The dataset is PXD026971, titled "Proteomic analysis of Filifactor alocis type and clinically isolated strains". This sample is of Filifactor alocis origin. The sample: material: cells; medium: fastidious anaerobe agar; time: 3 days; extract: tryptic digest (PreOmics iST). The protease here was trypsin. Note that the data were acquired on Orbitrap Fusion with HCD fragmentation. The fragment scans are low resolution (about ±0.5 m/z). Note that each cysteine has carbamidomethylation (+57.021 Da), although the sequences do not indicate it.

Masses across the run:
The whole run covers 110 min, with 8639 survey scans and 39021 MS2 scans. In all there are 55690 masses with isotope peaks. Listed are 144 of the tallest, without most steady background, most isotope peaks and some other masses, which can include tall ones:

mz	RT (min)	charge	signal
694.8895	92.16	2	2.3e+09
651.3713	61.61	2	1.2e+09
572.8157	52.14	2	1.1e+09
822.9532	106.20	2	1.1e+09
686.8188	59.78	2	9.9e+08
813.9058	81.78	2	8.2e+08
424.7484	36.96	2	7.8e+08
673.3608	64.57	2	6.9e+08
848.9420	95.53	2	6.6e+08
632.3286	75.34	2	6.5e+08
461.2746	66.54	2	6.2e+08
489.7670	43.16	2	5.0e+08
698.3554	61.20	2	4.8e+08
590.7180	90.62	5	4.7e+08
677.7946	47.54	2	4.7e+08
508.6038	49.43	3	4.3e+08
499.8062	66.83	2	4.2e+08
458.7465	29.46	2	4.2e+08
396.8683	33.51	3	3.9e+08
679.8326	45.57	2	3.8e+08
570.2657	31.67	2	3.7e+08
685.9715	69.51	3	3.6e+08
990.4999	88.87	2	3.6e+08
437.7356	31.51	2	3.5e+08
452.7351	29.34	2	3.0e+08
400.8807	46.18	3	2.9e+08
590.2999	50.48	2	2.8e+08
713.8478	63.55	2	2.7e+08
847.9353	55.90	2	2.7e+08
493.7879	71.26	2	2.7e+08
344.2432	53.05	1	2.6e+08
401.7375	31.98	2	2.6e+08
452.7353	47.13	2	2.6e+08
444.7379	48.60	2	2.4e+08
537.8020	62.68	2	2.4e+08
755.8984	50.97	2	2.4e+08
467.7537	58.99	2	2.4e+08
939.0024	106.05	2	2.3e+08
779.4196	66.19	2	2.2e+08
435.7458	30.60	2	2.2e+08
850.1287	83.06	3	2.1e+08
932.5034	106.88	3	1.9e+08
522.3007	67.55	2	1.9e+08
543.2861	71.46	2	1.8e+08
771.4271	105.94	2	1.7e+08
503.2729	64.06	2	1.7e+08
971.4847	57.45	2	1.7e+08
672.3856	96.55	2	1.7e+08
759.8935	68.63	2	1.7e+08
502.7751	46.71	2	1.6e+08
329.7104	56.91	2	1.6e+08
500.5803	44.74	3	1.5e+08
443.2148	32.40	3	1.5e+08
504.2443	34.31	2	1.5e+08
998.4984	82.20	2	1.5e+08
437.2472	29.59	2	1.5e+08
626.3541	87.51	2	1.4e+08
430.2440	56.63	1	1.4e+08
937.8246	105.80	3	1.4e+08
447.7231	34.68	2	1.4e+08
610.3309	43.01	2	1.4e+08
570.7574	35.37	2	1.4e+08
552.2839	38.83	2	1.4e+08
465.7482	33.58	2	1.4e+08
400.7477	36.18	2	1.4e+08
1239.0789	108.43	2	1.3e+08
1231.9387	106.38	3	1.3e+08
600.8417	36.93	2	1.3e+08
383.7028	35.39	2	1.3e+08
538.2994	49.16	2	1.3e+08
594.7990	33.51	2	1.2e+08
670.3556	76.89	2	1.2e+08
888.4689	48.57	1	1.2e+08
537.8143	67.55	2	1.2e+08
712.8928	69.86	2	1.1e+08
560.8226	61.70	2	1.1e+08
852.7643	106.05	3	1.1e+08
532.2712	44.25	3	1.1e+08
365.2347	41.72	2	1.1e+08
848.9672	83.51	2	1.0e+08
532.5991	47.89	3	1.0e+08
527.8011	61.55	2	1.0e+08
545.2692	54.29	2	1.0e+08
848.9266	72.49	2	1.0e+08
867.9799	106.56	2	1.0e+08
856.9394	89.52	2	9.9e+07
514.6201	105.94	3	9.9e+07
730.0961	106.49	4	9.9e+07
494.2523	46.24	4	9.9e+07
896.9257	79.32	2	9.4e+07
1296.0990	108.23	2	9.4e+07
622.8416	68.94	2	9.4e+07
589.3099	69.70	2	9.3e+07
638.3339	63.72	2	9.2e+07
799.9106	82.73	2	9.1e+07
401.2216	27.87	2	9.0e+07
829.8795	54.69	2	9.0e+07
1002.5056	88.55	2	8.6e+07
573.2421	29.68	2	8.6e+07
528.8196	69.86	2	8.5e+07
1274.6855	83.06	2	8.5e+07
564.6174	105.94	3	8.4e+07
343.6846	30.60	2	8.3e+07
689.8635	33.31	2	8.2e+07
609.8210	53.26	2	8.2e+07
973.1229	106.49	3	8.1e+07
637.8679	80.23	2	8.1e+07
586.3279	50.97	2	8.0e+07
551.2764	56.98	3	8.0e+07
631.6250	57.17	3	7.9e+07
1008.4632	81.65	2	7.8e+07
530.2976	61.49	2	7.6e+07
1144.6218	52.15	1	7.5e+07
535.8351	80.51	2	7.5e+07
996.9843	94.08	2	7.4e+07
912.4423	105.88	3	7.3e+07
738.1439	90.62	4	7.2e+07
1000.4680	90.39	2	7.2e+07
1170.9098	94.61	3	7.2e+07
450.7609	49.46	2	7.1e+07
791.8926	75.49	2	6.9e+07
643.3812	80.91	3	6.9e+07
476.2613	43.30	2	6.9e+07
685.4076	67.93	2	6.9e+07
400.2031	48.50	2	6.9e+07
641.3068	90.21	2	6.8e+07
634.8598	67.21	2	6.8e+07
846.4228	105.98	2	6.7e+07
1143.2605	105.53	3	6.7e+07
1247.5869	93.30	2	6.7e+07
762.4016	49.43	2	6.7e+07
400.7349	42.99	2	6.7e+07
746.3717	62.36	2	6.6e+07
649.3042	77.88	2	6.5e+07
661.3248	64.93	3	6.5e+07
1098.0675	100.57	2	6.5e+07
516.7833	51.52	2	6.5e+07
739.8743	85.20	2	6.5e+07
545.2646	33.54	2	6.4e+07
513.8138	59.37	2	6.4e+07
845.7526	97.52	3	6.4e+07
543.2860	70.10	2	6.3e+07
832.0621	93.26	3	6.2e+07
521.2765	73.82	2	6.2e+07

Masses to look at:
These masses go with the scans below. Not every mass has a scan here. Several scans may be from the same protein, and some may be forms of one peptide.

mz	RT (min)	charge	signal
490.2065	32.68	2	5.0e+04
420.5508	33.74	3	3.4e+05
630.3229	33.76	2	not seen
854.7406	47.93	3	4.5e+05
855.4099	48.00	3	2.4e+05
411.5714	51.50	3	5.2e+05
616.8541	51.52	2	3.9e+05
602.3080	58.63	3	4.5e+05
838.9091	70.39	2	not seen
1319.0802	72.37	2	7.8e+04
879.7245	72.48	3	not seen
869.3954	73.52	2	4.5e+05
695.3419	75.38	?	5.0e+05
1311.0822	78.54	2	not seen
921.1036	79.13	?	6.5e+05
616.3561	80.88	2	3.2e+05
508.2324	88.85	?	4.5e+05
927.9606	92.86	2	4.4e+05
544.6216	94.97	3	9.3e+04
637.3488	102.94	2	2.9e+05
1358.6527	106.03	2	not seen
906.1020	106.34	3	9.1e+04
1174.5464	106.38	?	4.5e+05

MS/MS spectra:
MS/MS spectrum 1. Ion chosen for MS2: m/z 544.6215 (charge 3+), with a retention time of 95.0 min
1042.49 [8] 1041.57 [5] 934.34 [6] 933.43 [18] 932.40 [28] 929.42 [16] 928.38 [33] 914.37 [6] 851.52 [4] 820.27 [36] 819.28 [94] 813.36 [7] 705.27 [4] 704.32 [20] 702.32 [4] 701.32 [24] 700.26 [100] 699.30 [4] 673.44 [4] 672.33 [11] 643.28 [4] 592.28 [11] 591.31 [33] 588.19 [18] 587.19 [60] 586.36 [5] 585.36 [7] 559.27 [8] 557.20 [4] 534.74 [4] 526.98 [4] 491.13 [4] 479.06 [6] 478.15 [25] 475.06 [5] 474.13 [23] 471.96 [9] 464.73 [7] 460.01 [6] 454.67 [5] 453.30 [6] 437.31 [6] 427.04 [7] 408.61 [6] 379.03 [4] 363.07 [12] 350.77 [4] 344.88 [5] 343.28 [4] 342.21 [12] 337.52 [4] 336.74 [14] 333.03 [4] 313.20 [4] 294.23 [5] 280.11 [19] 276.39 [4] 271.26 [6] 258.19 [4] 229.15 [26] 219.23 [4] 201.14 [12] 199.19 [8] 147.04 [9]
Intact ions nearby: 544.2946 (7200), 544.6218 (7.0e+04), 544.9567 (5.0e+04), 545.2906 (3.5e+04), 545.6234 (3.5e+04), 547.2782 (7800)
Interpreted peaks:
mz,ion
147.04,y1
363.07,y3
478.15,y4
591.31,y5
704.32,y6
819.28,y7
932.40,y8
474.13,b4
587.19,b5
700.26,b6
813.36,b7
928.38,b8
464.73,b8²⁺
1041.57,b9
914.37,y8-H2O
672.33,a6
475.06,b4 13C
479.06,y4 13C
588.19,b5 13C
592.28,y5 13C
701.32,b6 13C
705.27,y6 13C
820.27,y7 13C
929.42,b8 13C
933.43,y8 13C
Candidates, best first:
* DSRDIILDLLDSEK, probability 0.99

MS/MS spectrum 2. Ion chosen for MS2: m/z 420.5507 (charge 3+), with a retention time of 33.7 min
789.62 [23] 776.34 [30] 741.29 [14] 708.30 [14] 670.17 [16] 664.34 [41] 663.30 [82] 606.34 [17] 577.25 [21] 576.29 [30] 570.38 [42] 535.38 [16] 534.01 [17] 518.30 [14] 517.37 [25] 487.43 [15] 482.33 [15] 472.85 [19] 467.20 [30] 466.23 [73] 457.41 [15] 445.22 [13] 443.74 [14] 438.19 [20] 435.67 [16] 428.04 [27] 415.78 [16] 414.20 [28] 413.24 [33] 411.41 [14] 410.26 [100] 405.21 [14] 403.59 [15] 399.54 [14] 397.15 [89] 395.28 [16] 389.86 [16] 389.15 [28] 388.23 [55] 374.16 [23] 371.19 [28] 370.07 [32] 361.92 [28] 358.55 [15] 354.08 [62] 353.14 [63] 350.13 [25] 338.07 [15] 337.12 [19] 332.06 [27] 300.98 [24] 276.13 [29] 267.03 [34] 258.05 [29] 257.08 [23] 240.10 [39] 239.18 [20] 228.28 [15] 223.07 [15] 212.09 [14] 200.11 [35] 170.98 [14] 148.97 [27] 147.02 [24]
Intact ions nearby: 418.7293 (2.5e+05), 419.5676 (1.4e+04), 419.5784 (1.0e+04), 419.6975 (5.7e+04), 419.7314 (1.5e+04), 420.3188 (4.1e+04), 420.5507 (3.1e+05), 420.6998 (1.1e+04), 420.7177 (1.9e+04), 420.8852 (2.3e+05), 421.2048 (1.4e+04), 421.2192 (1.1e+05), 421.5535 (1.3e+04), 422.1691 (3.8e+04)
Interpreted peaks:
mz,ion
147.02,y1
276.13,y2
413.24,y3
576.29,y4
663.30,y5
332.06,y5²⁺
776.34,y6
445.22,y7²⁺
257.08,b2
240.10,b2-NH3
353.14,b3-H2O
466.23,b4-H2O
664.34,y5 13C
Candidates, best first:
* QQNLLSYHEK, probability 0.99

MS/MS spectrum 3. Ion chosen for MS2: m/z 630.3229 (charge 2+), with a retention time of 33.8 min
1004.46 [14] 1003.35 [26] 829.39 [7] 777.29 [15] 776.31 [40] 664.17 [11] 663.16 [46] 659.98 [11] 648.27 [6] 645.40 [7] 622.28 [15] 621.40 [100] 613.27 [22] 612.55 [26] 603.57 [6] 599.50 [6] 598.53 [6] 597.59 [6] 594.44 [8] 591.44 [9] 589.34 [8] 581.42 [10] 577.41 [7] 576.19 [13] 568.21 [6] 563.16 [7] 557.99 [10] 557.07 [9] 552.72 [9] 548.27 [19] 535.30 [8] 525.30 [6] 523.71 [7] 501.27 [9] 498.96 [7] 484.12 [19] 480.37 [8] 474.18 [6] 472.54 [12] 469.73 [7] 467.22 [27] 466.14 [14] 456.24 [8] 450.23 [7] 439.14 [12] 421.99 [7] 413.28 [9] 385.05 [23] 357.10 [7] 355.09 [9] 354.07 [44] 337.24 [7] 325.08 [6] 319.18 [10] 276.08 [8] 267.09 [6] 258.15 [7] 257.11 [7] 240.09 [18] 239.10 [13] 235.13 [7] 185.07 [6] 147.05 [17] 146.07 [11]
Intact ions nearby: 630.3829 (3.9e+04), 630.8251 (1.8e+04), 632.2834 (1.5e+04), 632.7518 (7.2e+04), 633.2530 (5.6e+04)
Same neutral mass as scan 2, in a different charge state and at about the same time. Shared peaks include that scan's b2, y1, y2, y4, y5 and y6.
Interpreted peaks:
mz,ion
147.05,y1
276.08,y2
576.19,y4
663.16,y5
776.31,y6
1003.35,y8
257.11,b2
484.12,b4
239.10,b2-H2O
240.09,b2-NH3
354.07,b3-NH3
466.14,b4-H2O
467.22,b4-NH3
829.39,b7-H2O
456.24,a4
621.40,precursor-H2O²⁺
355.09,b3-NH3 13C
664.17,y5 13C
777.29,y6 13C
1004.46,y8 13C
Candidates, best first:
* QQNLLSYHEK, probability 0.99

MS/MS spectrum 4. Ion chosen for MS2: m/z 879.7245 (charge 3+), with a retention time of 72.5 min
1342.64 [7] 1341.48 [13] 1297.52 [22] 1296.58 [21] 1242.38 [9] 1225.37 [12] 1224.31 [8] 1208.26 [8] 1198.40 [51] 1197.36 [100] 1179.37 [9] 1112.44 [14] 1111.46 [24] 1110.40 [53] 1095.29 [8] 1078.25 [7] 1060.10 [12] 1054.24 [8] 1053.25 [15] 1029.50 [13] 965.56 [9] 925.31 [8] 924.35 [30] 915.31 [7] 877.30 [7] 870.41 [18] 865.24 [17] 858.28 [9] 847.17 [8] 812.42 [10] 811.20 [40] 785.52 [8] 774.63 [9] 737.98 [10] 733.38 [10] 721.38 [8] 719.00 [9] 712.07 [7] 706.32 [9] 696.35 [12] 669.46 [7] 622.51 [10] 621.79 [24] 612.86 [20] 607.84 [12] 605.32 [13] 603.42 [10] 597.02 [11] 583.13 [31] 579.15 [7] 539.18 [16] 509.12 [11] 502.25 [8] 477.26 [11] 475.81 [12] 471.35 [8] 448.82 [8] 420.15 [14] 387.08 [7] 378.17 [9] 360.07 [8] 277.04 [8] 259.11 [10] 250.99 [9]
Interpreted peaks:
mz,ion
420.15,y4
583.13,y5
696.35,y6
811.20,y7
924.35,y8
1053.25,y9
1110.40,y10
1197.36,y11
1296.58,y12
250.99,b2
509.12,b4
865.24,b7
1095.29,b9
1242.38,b10
621.79,b10²⁺
1341.48,b11
259.11,y2-NH3
847.17,b7-H2O
1078.25,b9-NH3
1224.31,b10-H2O
1225.37,b10-NH3
925.31,y8 13C
1054.24,y9 13C
1111.46,y10 13C
1198.40,y11 13C
1297.52,y12 13C
1342.64,b11 13C
Candidates, best first:
* YSEENNQTEM(+15.99)VVSGEIDIYGSEK, probability 0.99

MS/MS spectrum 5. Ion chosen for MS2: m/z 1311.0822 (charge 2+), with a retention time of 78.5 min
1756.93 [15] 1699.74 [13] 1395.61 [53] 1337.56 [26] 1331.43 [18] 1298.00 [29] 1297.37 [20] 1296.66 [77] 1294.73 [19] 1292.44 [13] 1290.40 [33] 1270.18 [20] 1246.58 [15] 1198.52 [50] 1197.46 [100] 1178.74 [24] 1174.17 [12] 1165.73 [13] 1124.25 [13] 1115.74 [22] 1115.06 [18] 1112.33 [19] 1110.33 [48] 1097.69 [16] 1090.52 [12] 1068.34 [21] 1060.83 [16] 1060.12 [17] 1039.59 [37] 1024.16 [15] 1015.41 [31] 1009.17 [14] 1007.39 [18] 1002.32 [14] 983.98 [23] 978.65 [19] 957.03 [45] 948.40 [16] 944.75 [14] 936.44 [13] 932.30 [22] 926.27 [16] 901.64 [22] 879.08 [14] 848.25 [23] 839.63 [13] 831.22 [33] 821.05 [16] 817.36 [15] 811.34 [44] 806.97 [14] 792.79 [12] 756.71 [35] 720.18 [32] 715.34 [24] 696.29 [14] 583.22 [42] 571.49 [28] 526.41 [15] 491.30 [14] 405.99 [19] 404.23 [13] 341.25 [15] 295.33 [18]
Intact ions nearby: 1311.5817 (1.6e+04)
Against scan 4, this peptide measures about 16.00 Da lighter. Recurring here: that scan's y5, y6, y7, y10, y11 and y12.
Interpreted peaks:
mz,ion
583.22,y5
696.29,y6
811.34,y7
1110.33,y10
1197.46,y11
1296.66,y12
1395.61,y13
879.08,y16²⁺
720.18,b6-NH3
848.25,b7-NH3
948.40,b8-H2O
1198.52,y11 13C
Candidates, best first:
* YSEENNQTEMVVSGEIDIYGSEK, probability 0.90

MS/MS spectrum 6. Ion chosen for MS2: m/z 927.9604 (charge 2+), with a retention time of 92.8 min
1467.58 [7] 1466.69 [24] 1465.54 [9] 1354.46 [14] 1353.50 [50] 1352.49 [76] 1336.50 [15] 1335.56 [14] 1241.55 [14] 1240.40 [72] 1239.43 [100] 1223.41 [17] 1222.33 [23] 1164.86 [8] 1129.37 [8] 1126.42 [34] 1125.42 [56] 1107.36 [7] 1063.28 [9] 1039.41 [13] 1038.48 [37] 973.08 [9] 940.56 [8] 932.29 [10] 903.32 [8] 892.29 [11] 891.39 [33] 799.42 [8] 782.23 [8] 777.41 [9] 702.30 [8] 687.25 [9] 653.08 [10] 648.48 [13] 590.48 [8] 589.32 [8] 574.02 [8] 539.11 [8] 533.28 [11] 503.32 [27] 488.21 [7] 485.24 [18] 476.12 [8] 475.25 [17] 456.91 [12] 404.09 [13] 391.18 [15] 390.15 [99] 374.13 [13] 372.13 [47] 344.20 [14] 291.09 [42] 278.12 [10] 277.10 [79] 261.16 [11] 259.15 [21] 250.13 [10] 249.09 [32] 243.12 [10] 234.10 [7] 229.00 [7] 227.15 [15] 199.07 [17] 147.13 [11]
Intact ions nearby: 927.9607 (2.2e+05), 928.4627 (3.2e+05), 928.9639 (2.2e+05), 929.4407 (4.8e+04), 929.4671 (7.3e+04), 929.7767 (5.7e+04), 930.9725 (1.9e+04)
Interpreted peaks:
mz,ion
147.13,y1
234.10,y2
291.09,y3
404.09,y4
533.28,y5
777.41,y7
891.39,y8
1038.48,y9
1125.42,y10
1239.43,y11
1352.49,y12
1465.54,y13
277.10,b2
390.15,b3
503.32,b4
1107.36,y10-H2O
1335.56,y12-NH3
259.15,b2-H2O
372.13,b3-H2O
485.24,b4-H2O
799.42,b7-H2O
249.09,a2
475.25,a4
702.30,a6
391.18,b3 13C
892.29,y8 13C
1039.41,y9 13C
1126.42,y10 13C
1240.40,y11 13C
1336.50,y12-NH3 13C
1353.50,y12 13C
Candidates, best first:
* EFLLLNSFNEDEIGSK, probability 0.99

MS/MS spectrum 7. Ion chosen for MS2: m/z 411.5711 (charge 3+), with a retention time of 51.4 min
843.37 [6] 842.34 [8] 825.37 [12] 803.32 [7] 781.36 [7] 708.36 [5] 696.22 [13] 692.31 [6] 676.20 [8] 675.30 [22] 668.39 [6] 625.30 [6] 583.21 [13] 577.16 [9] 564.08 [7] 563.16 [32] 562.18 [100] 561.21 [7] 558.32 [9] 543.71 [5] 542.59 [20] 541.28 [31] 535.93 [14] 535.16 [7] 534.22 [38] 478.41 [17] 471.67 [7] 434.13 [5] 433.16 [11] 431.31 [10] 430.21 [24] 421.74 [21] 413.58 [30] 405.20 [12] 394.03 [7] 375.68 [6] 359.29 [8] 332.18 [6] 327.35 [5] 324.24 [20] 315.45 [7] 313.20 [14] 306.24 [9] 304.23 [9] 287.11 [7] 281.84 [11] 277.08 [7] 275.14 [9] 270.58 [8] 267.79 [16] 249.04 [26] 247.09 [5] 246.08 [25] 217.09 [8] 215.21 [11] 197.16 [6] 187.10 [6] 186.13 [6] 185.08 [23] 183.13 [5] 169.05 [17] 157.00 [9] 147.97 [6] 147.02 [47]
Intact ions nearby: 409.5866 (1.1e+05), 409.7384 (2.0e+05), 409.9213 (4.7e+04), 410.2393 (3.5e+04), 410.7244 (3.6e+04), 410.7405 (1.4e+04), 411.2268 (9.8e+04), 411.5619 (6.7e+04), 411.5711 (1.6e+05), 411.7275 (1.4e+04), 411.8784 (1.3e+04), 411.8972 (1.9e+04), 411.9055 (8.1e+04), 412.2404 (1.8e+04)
Interpreted peaks:
mz,ion
147.02,y1
246.08,y2
359.29,y3
430.21,y4
558.32,y5
304.23,b2
433.16,b3
217.09,b3²⁺
562.18,b4
281.84,b4²⁺
675.30,b5
803.32,b6
541.28,y5-NH3
287.11,b2-NH3
534.22,a4 or y9-H2O²⁺
563.16,b4 13C
676.20,b5 13C
Candidates, best first:
* FREEIQALVK, probability 0.99

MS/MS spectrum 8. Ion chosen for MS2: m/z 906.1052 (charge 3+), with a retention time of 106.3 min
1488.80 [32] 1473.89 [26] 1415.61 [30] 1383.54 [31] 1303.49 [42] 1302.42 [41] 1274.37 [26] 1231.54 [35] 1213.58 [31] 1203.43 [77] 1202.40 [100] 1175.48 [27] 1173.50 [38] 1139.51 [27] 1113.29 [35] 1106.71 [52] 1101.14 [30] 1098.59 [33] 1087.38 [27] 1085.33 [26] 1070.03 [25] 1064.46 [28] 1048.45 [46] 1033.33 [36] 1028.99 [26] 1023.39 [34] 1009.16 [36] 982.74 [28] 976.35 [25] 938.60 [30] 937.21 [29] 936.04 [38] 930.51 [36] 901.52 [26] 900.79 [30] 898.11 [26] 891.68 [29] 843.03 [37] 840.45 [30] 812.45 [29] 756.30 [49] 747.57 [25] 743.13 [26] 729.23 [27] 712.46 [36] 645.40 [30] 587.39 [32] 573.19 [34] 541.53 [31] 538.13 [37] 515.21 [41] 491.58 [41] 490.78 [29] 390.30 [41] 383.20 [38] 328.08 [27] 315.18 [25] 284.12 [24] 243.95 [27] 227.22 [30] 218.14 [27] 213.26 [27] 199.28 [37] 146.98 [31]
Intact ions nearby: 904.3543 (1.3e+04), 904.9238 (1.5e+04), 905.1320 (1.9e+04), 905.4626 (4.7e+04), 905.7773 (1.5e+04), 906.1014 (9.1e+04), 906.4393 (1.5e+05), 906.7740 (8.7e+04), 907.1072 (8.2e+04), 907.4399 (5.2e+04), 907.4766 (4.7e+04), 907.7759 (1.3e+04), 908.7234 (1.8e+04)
Interpreted peaks:
mz,ion
146.98,y1
218.14,y2
712.46,y6
843.03,y7
1087.38,y9
1202.40,y10
227.22,b2
284.12,b3
383.20,b4
812.45,b8
1173.50,b11
1415.61,b13
199.28,a2
1302.42,y23²⁺ or b12
1203.43,y10 13C
Candidates, best first:
* LIGVLTSQTIM(+15.99)ELVDDEMSEDYAK, probability 0.99

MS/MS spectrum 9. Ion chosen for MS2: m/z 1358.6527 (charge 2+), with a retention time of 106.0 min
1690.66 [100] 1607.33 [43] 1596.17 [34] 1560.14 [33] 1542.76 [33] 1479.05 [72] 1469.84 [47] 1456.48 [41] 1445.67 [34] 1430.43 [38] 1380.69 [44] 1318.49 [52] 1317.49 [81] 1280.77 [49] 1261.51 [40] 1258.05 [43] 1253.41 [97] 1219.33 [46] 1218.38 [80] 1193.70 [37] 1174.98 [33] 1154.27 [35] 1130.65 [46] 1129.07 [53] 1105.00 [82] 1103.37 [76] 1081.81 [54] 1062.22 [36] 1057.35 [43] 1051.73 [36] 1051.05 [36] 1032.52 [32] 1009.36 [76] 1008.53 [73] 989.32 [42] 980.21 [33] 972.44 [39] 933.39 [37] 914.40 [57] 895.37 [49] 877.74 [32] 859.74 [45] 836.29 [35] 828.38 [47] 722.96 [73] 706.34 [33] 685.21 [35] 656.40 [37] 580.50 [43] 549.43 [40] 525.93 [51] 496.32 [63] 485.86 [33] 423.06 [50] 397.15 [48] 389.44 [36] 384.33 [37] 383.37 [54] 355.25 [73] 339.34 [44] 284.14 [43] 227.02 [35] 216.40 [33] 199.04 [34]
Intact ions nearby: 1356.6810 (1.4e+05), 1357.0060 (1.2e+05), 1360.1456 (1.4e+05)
The same neutral mass as scan 8, in a different charge state and at about the same time. A modification may sit on another residue here, which would move the fragments between the two sites. The peaks in common include that scan's b2, b3 and b4.
Interpreted peaks:
mz,ion
1103.37,y9
1218.38,y10
1317.49,y11
1430.43,y12
1690.66,y14
227.02,b2
284.14,b3
383.37,b4
496.32,b5
1219.33,y10 13C
1318.49,y11 13C
Candidates, best first:
* LIGVLTSQTIMELVDDEM(+15.99)SEDYAK, probability 0.90

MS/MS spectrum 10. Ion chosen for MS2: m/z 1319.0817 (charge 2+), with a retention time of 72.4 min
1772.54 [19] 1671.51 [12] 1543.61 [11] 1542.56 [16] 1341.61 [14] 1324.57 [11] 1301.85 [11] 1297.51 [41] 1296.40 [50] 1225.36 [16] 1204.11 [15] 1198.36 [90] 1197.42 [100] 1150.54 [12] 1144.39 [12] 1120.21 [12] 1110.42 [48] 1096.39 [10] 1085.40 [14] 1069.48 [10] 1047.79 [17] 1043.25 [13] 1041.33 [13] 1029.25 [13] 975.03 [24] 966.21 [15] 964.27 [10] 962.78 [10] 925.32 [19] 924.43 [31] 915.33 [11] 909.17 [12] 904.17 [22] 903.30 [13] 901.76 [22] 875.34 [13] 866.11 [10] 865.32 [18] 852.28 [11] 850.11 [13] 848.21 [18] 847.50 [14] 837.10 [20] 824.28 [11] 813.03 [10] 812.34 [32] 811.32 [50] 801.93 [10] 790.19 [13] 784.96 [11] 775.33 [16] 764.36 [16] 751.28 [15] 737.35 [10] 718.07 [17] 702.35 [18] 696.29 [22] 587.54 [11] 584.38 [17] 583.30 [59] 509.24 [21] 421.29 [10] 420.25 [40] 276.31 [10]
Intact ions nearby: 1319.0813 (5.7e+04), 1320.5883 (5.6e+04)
Same neutral mass as scan 4, at another charge and at about the same time. Recurring here: that scan's y4, y5, y6, y7, y8, y10, y11 and y12.
Interpreted peaks:
mz,ion
276.31,y2
420.25,y4
583.30,y5
696.29,y6
811.32,y7
924.43,y8
1110.42,y10
1197.42,y11
1296.40,y12
1542.56,y14
1671.51,y15
1772.54,y16
509.24,b4
737.35,b6
865.32,b7
966.21,b8
1341.61,b11
848.21,b7-NH3
1225.36,b10-NH3
1324.57,b11-NH3
421.29,y4 13C
584.38,y5 13C
812.34,y7 13C
925.32,y8 13C
1198.36,y11 13C
1297.51,y12 13C
1543.61,y14 13C
Candidates, best first:
* YSEENNQTEM(+15.99)VVSGEIDIYGSEK, probability 0.99

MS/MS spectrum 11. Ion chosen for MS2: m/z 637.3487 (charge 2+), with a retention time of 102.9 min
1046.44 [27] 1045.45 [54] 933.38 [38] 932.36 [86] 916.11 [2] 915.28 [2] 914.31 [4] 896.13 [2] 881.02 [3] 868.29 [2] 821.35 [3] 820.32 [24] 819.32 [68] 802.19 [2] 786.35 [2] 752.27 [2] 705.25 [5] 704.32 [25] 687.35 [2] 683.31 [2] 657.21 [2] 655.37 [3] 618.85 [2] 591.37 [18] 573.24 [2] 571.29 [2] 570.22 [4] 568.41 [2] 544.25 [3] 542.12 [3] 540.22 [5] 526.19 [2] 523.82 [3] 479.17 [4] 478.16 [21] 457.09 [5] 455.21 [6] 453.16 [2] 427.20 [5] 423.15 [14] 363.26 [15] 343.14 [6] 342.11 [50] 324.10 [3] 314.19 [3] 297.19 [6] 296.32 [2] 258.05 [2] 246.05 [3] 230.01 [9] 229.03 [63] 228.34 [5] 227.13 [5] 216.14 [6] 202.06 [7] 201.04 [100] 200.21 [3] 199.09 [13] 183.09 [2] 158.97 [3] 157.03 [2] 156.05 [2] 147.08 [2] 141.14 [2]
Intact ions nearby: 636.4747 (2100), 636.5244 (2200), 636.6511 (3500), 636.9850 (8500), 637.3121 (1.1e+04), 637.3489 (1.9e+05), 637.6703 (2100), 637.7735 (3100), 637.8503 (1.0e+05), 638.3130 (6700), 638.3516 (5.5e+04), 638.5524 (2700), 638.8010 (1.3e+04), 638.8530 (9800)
Relative to scan 1, this peptide measures about 358.16 Da lighter. Recurring here: that scan's y1, y3, y4, y5, y6, y7 and y8. Moved by the same mass: that scan's b5 to 229.03 (b2 here), b6 to 342.11 (b3 here), b7 to 455.21 (b4 here), b8 to 570.22 (b5 here), b9 to 683.31 (b6 here).
Interpreted peaks:
mz,ion
147.08,y1
363.26,y3
478.16,y4
591.37,y5
704.32,y6
819.32,y7
932.36,y8
1045.45,y9
229.03,b2
342.11,b3
455.21,b4
570.22,b5
683.31,b6
573.24,y5-H2O
914.31,y8-H2O
324.10,b3-H2O
201.04,a2
314.19,a3
427.20,a4
655.37,a6
479.17,y4 13C
705.25,y6 13C
820.32,y7 13C
915.28,y8-H2O 13C
933.38,y8 13C
1046.44,y9 13C
Candidates, best first:
* DIILDLLDSEK, probability 0.99

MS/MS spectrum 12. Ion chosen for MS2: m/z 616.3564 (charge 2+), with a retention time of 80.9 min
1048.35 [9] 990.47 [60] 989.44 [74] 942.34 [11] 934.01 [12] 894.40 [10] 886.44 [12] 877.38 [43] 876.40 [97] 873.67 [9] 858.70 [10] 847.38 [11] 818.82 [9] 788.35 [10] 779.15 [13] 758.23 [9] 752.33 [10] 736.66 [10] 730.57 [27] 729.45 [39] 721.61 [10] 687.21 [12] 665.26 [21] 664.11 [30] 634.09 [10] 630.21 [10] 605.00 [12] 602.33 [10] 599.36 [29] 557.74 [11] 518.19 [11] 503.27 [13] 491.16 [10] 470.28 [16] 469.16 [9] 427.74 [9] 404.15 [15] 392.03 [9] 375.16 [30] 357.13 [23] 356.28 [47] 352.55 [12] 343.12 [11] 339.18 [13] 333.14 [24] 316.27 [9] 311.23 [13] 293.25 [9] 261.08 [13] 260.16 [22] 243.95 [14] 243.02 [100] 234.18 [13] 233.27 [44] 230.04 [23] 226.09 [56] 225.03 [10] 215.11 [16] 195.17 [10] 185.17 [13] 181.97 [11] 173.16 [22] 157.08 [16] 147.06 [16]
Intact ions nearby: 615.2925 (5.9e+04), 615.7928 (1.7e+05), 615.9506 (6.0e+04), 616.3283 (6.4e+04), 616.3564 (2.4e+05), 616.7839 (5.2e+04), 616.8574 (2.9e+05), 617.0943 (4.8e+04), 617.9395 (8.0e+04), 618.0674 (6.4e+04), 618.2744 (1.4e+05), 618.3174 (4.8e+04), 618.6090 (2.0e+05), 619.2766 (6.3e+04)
Interpreted peaks:
mz,ion
147.06,y1
260.16,y2
375.16,y3
729.45,y7
876.40,y8
989.44,y9
243.02,b2
356.28,b3
503.27,b4
470.28,y4-H2O
225.03,b2-H2O
226.09,b2-NH3
339.18,b3-NH3
215.11,a2
599.36,b5-NH3 or y6-NH3
877.38,y8 13C
Candidates, best first:
* NQIFLGAIDLK, probability 0.99

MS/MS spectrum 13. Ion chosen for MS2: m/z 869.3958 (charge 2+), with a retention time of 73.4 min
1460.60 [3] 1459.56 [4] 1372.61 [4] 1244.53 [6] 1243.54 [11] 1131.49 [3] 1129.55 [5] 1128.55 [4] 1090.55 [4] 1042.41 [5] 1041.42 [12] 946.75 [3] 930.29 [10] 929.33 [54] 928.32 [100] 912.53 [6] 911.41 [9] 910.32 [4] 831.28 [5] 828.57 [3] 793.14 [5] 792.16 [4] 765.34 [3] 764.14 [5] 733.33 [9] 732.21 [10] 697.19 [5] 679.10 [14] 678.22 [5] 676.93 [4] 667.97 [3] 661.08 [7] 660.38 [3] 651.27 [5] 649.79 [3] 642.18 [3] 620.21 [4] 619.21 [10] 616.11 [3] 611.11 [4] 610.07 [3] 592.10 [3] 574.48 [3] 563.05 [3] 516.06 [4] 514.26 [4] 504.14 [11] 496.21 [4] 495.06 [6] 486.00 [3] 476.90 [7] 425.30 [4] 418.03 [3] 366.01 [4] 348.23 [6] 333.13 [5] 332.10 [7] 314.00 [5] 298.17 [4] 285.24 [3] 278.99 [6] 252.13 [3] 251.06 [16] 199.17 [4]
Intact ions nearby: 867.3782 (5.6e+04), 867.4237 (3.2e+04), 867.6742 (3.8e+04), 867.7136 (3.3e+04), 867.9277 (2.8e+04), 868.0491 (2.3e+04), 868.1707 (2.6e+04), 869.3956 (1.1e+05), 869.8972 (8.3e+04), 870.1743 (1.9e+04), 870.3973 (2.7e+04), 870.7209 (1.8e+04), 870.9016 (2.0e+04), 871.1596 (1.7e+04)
Interpreted peaks:
mz,ion
504.14,y4
619.21,y5
732.21,y6
831.28,y7
928.32,y8
1041.42,y9
1128.55,y10
1243.54,y11
1372.61,y12
278.99,b2
366.01,b3
495.06,b4
610.07,b5
697.19,b6
910.32,y8-H2O
911.41,y8-NH3
592.10,b5-H2O
679.10,b6-H2O
792.16,b7-H2O
251.06,a2
620.21,y5 13C
912.53,y8-NH3 13C
929.33,y8 13C
1042.41,y9 13C
1244.53,y11 13C
Candidates, best first:
* DYSEDSIPVLDNENK, probability 0.99

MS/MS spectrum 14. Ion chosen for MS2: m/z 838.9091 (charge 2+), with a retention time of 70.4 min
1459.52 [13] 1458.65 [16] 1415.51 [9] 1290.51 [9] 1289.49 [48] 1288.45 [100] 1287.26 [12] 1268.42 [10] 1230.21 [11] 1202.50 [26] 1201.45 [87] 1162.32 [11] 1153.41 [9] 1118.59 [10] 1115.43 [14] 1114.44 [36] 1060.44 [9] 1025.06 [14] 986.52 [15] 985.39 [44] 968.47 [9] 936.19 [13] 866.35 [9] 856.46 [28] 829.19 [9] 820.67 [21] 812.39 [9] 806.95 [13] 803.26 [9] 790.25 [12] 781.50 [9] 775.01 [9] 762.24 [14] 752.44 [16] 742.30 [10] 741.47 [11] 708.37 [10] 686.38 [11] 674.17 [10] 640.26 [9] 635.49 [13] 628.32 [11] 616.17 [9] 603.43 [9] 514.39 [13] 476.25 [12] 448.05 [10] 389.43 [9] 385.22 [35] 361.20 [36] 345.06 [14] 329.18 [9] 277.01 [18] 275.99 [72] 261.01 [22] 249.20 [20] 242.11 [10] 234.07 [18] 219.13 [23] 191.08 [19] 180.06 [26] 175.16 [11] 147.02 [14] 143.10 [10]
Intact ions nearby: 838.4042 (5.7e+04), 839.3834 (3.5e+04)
Interpreted peaks:
mz,ion
175.16,y1
385.22,y3
514.39,y4
628.32,y5
741.47,y6
856.46,y7
985.39,y8
1114.44,y9
1201.45,y10
1288.45,y11
1458.65,y13
219.13,b2
275.99,b3
476.25,b5
936.19,b9
968.47,y8-NH3
674.17,b7-H2O
803.26,b8-H2O
191.08,a2
361.20,a4
448.05,a5
986.52,y8 13C
1115.43,y9 13C
1202.50,y10 13C
1289.49,y11 13C
1459.52,y13 13C
Candidates, best first:
* FAGLSSEEDLNEPLR, probability 0.99

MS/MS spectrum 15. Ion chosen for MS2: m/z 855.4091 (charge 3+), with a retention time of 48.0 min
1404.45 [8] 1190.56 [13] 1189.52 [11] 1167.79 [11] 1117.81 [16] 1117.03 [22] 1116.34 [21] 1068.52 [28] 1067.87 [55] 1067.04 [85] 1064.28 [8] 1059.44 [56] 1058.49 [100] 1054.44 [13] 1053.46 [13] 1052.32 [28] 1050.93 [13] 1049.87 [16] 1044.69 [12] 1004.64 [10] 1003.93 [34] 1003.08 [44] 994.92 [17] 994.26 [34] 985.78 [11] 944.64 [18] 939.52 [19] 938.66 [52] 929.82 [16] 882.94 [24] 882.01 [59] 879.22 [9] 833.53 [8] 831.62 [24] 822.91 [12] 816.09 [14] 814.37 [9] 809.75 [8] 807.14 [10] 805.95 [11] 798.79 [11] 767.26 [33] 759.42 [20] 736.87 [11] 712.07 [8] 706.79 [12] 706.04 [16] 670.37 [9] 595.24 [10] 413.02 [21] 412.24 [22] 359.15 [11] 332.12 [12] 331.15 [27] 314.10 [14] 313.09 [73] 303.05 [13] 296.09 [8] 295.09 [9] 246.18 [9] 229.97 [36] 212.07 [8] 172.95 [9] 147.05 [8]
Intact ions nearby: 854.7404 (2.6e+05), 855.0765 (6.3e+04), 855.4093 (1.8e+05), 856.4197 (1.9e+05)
Interpreted peaks:
mz,ion
147.05,y1
246.18,y2
359.15,y3
1052.32,y9
1189.52,y10
595.24,y10²⁺
767.26,y13²⁺
831.62,y14²⁺
882.01,y15²⁺
938.66,y16²⁺
1003.08,y17²⁺
1067.04,y18²⁺
1117.03,y19²⁺
229.97,b2
331.15,b3
1044.69,b18²⁺
212.07,b2-H2O
313.09,b3-H2O
412.24,b4-H2O
303.05,a3
1053.46,y9 13C
Candidates, best first:
* DNTVQEITETNQHPSHQEDIVK as its M+2 isotope, probability 0.98

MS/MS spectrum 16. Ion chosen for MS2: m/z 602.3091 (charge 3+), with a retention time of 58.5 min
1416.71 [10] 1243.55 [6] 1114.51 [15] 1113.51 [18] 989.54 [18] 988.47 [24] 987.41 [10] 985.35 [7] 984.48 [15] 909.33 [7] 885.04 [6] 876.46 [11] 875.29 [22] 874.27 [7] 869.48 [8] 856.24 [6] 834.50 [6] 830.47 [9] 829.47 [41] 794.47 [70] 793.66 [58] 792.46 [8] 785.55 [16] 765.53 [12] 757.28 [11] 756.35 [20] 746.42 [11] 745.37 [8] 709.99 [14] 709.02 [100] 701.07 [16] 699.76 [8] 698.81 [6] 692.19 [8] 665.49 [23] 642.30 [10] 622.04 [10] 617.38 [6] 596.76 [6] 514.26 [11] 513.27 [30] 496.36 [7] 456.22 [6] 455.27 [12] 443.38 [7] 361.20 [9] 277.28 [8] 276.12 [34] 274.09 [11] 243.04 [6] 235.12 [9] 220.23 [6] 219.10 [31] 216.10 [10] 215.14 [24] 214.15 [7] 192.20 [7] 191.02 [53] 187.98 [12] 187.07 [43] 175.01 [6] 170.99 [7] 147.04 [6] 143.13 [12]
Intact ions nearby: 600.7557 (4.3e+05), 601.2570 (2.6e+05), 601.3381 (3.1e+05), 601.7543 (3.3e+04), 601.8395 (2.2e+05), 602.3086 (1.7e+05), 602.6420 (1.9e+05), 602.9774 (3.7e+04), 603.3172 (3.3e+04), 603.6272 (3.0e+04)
Relative to scan 14, the neutral mass is about 128.10 Da heavier. Shared peaks include that scan's b2 and b3. Shifted by that mass: scan 14's y3 to 513.27 (y4 here), y4 to 642.30 (y5 here), y5 to 756.35 (y6 here), y6 to 869.48 (y7 here), y7 to 984.48 (y8 here).
Interpreted peaks:
mz,ion
147.04,y1
513.27,y4
642.30,y5
756.35,y6
869.48,y7
984.48,y8
1113.51,y9
622.04,y10²⁺
665.49,y11²⁺
1416.71,y12
709.02,y12²⁺
765.53,y13²⁺
793.66,y14²⁺
829.47,y15²⁺
219.10,b2
276.12,b3
692.19,b7
496.36,y4-NH3
699.76,y12-H2O²⁺
191.02,a2
361.20,a4
514.26,y4 13C
757.28,y6 13C
985.35,y8 13C
1114.51,y9 13C
Candidates, best first:
* FAGLSSEEDLNEPLRK, probability 0.99

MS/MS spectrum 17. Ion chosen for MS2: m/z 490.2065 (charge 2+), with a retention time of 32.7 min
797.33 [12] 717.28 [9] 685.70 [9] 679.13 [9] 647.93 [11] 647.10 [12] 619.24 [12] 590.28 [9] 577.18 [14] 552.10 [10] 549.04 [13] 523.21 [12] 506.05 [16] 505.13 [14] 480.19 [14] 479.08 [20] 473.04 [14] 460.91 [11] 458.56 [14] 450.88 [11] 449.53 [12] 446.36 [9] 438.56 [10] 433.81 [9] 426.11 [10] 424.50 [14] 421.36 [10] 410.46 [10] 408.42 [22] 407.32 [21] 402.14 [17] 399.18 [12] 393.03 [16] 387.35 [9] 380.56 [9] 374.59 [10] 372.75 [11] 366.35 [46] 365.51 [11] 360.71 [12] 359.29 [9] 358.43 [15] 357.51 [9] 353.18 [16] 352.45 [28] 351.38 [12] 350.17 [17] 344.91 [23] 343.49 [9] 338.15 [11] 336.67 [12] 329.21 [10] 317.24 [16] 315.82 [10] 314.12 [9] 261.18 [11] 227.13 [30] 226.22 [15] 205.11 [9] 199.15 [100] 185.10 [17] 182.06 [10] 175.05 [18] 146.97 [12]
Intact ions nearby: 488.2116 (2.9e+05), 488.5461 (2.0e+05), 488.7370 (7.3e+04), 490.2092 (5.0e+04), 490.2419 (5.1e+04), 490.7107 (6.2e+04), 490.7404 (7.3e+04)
Interpreted peaks: nothing assigned
Candidates, best first: not identified

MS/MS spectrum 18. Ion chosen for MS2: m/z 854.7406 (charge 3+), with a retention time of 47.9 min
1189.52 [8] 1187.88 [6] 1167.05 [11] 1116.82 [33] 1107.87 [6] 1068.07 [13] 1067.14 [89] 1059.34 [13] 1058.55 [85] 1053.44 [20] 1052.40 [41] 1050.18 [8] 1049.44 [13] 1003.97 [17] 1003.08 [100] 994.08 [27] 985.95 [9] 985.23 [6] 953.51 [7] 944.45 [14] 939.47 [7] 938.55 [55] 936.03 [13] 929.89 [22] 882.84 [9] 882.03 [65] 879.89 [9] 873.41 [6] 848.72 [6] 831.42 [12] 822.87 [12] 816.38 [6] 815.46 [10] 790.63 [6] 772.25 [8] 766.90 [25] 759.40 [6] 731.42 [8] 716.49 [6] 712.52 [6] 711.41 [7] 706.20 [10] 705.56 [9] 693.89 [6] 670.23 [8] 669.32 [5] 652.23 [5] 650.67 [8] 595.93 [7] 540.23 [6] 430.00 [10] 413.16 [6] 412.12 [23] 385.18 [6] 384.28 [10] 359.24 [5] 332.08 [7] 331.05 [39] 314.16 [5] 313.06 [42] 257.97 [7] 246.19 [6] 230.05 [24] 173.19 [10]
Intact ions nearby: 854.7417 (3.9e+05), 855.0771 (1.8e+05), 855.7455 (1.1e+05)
Interpreted peaks:
mz,ion
246.19,y2
359.24,y3
731.42,y6
1052.40,y9
1189.52,y10
716.49,y12²⁺
766.90,y13²⁺
831.42,y14²⁺
882.03,y15²⁺
938.55,y16²⁺
1003.08,y17²⁺
1067.14,y18²⁺
1116.82,y19²⁺
1167.05,y20²⁺
230.05,b2
331.05,b3
430.00,b4
994.08,y17-H2O²⁺
313.06,b3-H2O
412.12,b4-H2O
540.23,b5-H2O
670.23,b6-NH3
1053.44,y9 13C
Candidates, best first:
* DNTVQEITETNQHPSHQEDIVK, probability 0.99

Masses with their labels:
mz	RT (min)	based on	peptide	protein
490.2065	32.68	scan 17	not assigned	-
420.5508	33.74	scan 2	QQNLLSYHEK	mgtE
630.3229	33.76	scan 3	QQNLLSYHEK	mgtE
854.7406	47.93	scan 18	DNTVQEITETNQHPSHQEDIVK	mgtE
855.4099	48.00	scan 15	DNTVQEITETNQHPSHQEDIVK as its M+2 isotope	mgtE
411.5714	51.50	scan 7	FREEIQALVK	Anti-sigma factor antagonist (D6GSU3)
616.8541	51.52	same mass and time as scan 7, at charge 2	FREEIQALVK	Anti-sigma factor antagonist (D6GSU3)
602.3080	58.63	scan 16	FAGLSSEEDLNEPLRK	mgtE
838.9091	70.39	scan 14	FAGLSSEEDLNEPLR	mgtE
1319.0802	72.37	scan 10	YSEENNQTEM(+15.99)VVSGEIDIYGSEK	Anti-sigma factor antagonist (D6GSU3)
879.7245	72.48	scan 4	YSEENNQTEM(+15.99)VVSGEIDIYGSEK	Anti-sigma factor antagonist (D6GSU3)
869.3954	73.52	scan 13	DYSEDSIPVLDNENK	mgtE
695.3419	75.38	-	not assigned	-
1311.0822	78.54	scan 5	YSEENNQTEMVVSGEIDIYGSEK	Anti-sigma factor antagonist (D6GSU3)
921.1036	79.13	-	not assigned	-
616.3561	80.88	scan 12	NQIFLGAIDLK	mgtE
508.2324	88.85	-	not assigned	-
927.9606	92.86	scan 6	EFLLLNSFNEDEIGSK	mgtE
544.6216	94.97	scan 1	DSRDIILDLLDSEK	mgtE
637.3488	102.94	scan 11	DIILDLLDSEK	mgtE
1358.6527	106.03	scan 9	LIGVLTSQTIMELVDDEM(+15.99)SEDYAK	mgtE
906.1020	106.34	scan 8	LIGVLTSQTIM(+15.99)ELVDDEMSEDYAK	mgtE
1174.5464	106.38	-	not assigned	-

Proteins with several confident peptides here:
- Scans 1, 2, 3, 6, 8, 9, 11, 12, 13, 14, 15, 16 and 18: 10 peptides of Magnesium transporter MgtE (mgtE, D6GTE7). These scans cover residues 5-26, 38-47, 117-130, 133-148, 188-198 and 235-289 of its 470 residues.
- Scans 4, 5, 7 and 10: 2 peptides of Anti-sigma factor antagonist (HMPREF0389_01180, D6GSU3). These scans cover residues 9-41 of its 107 residues.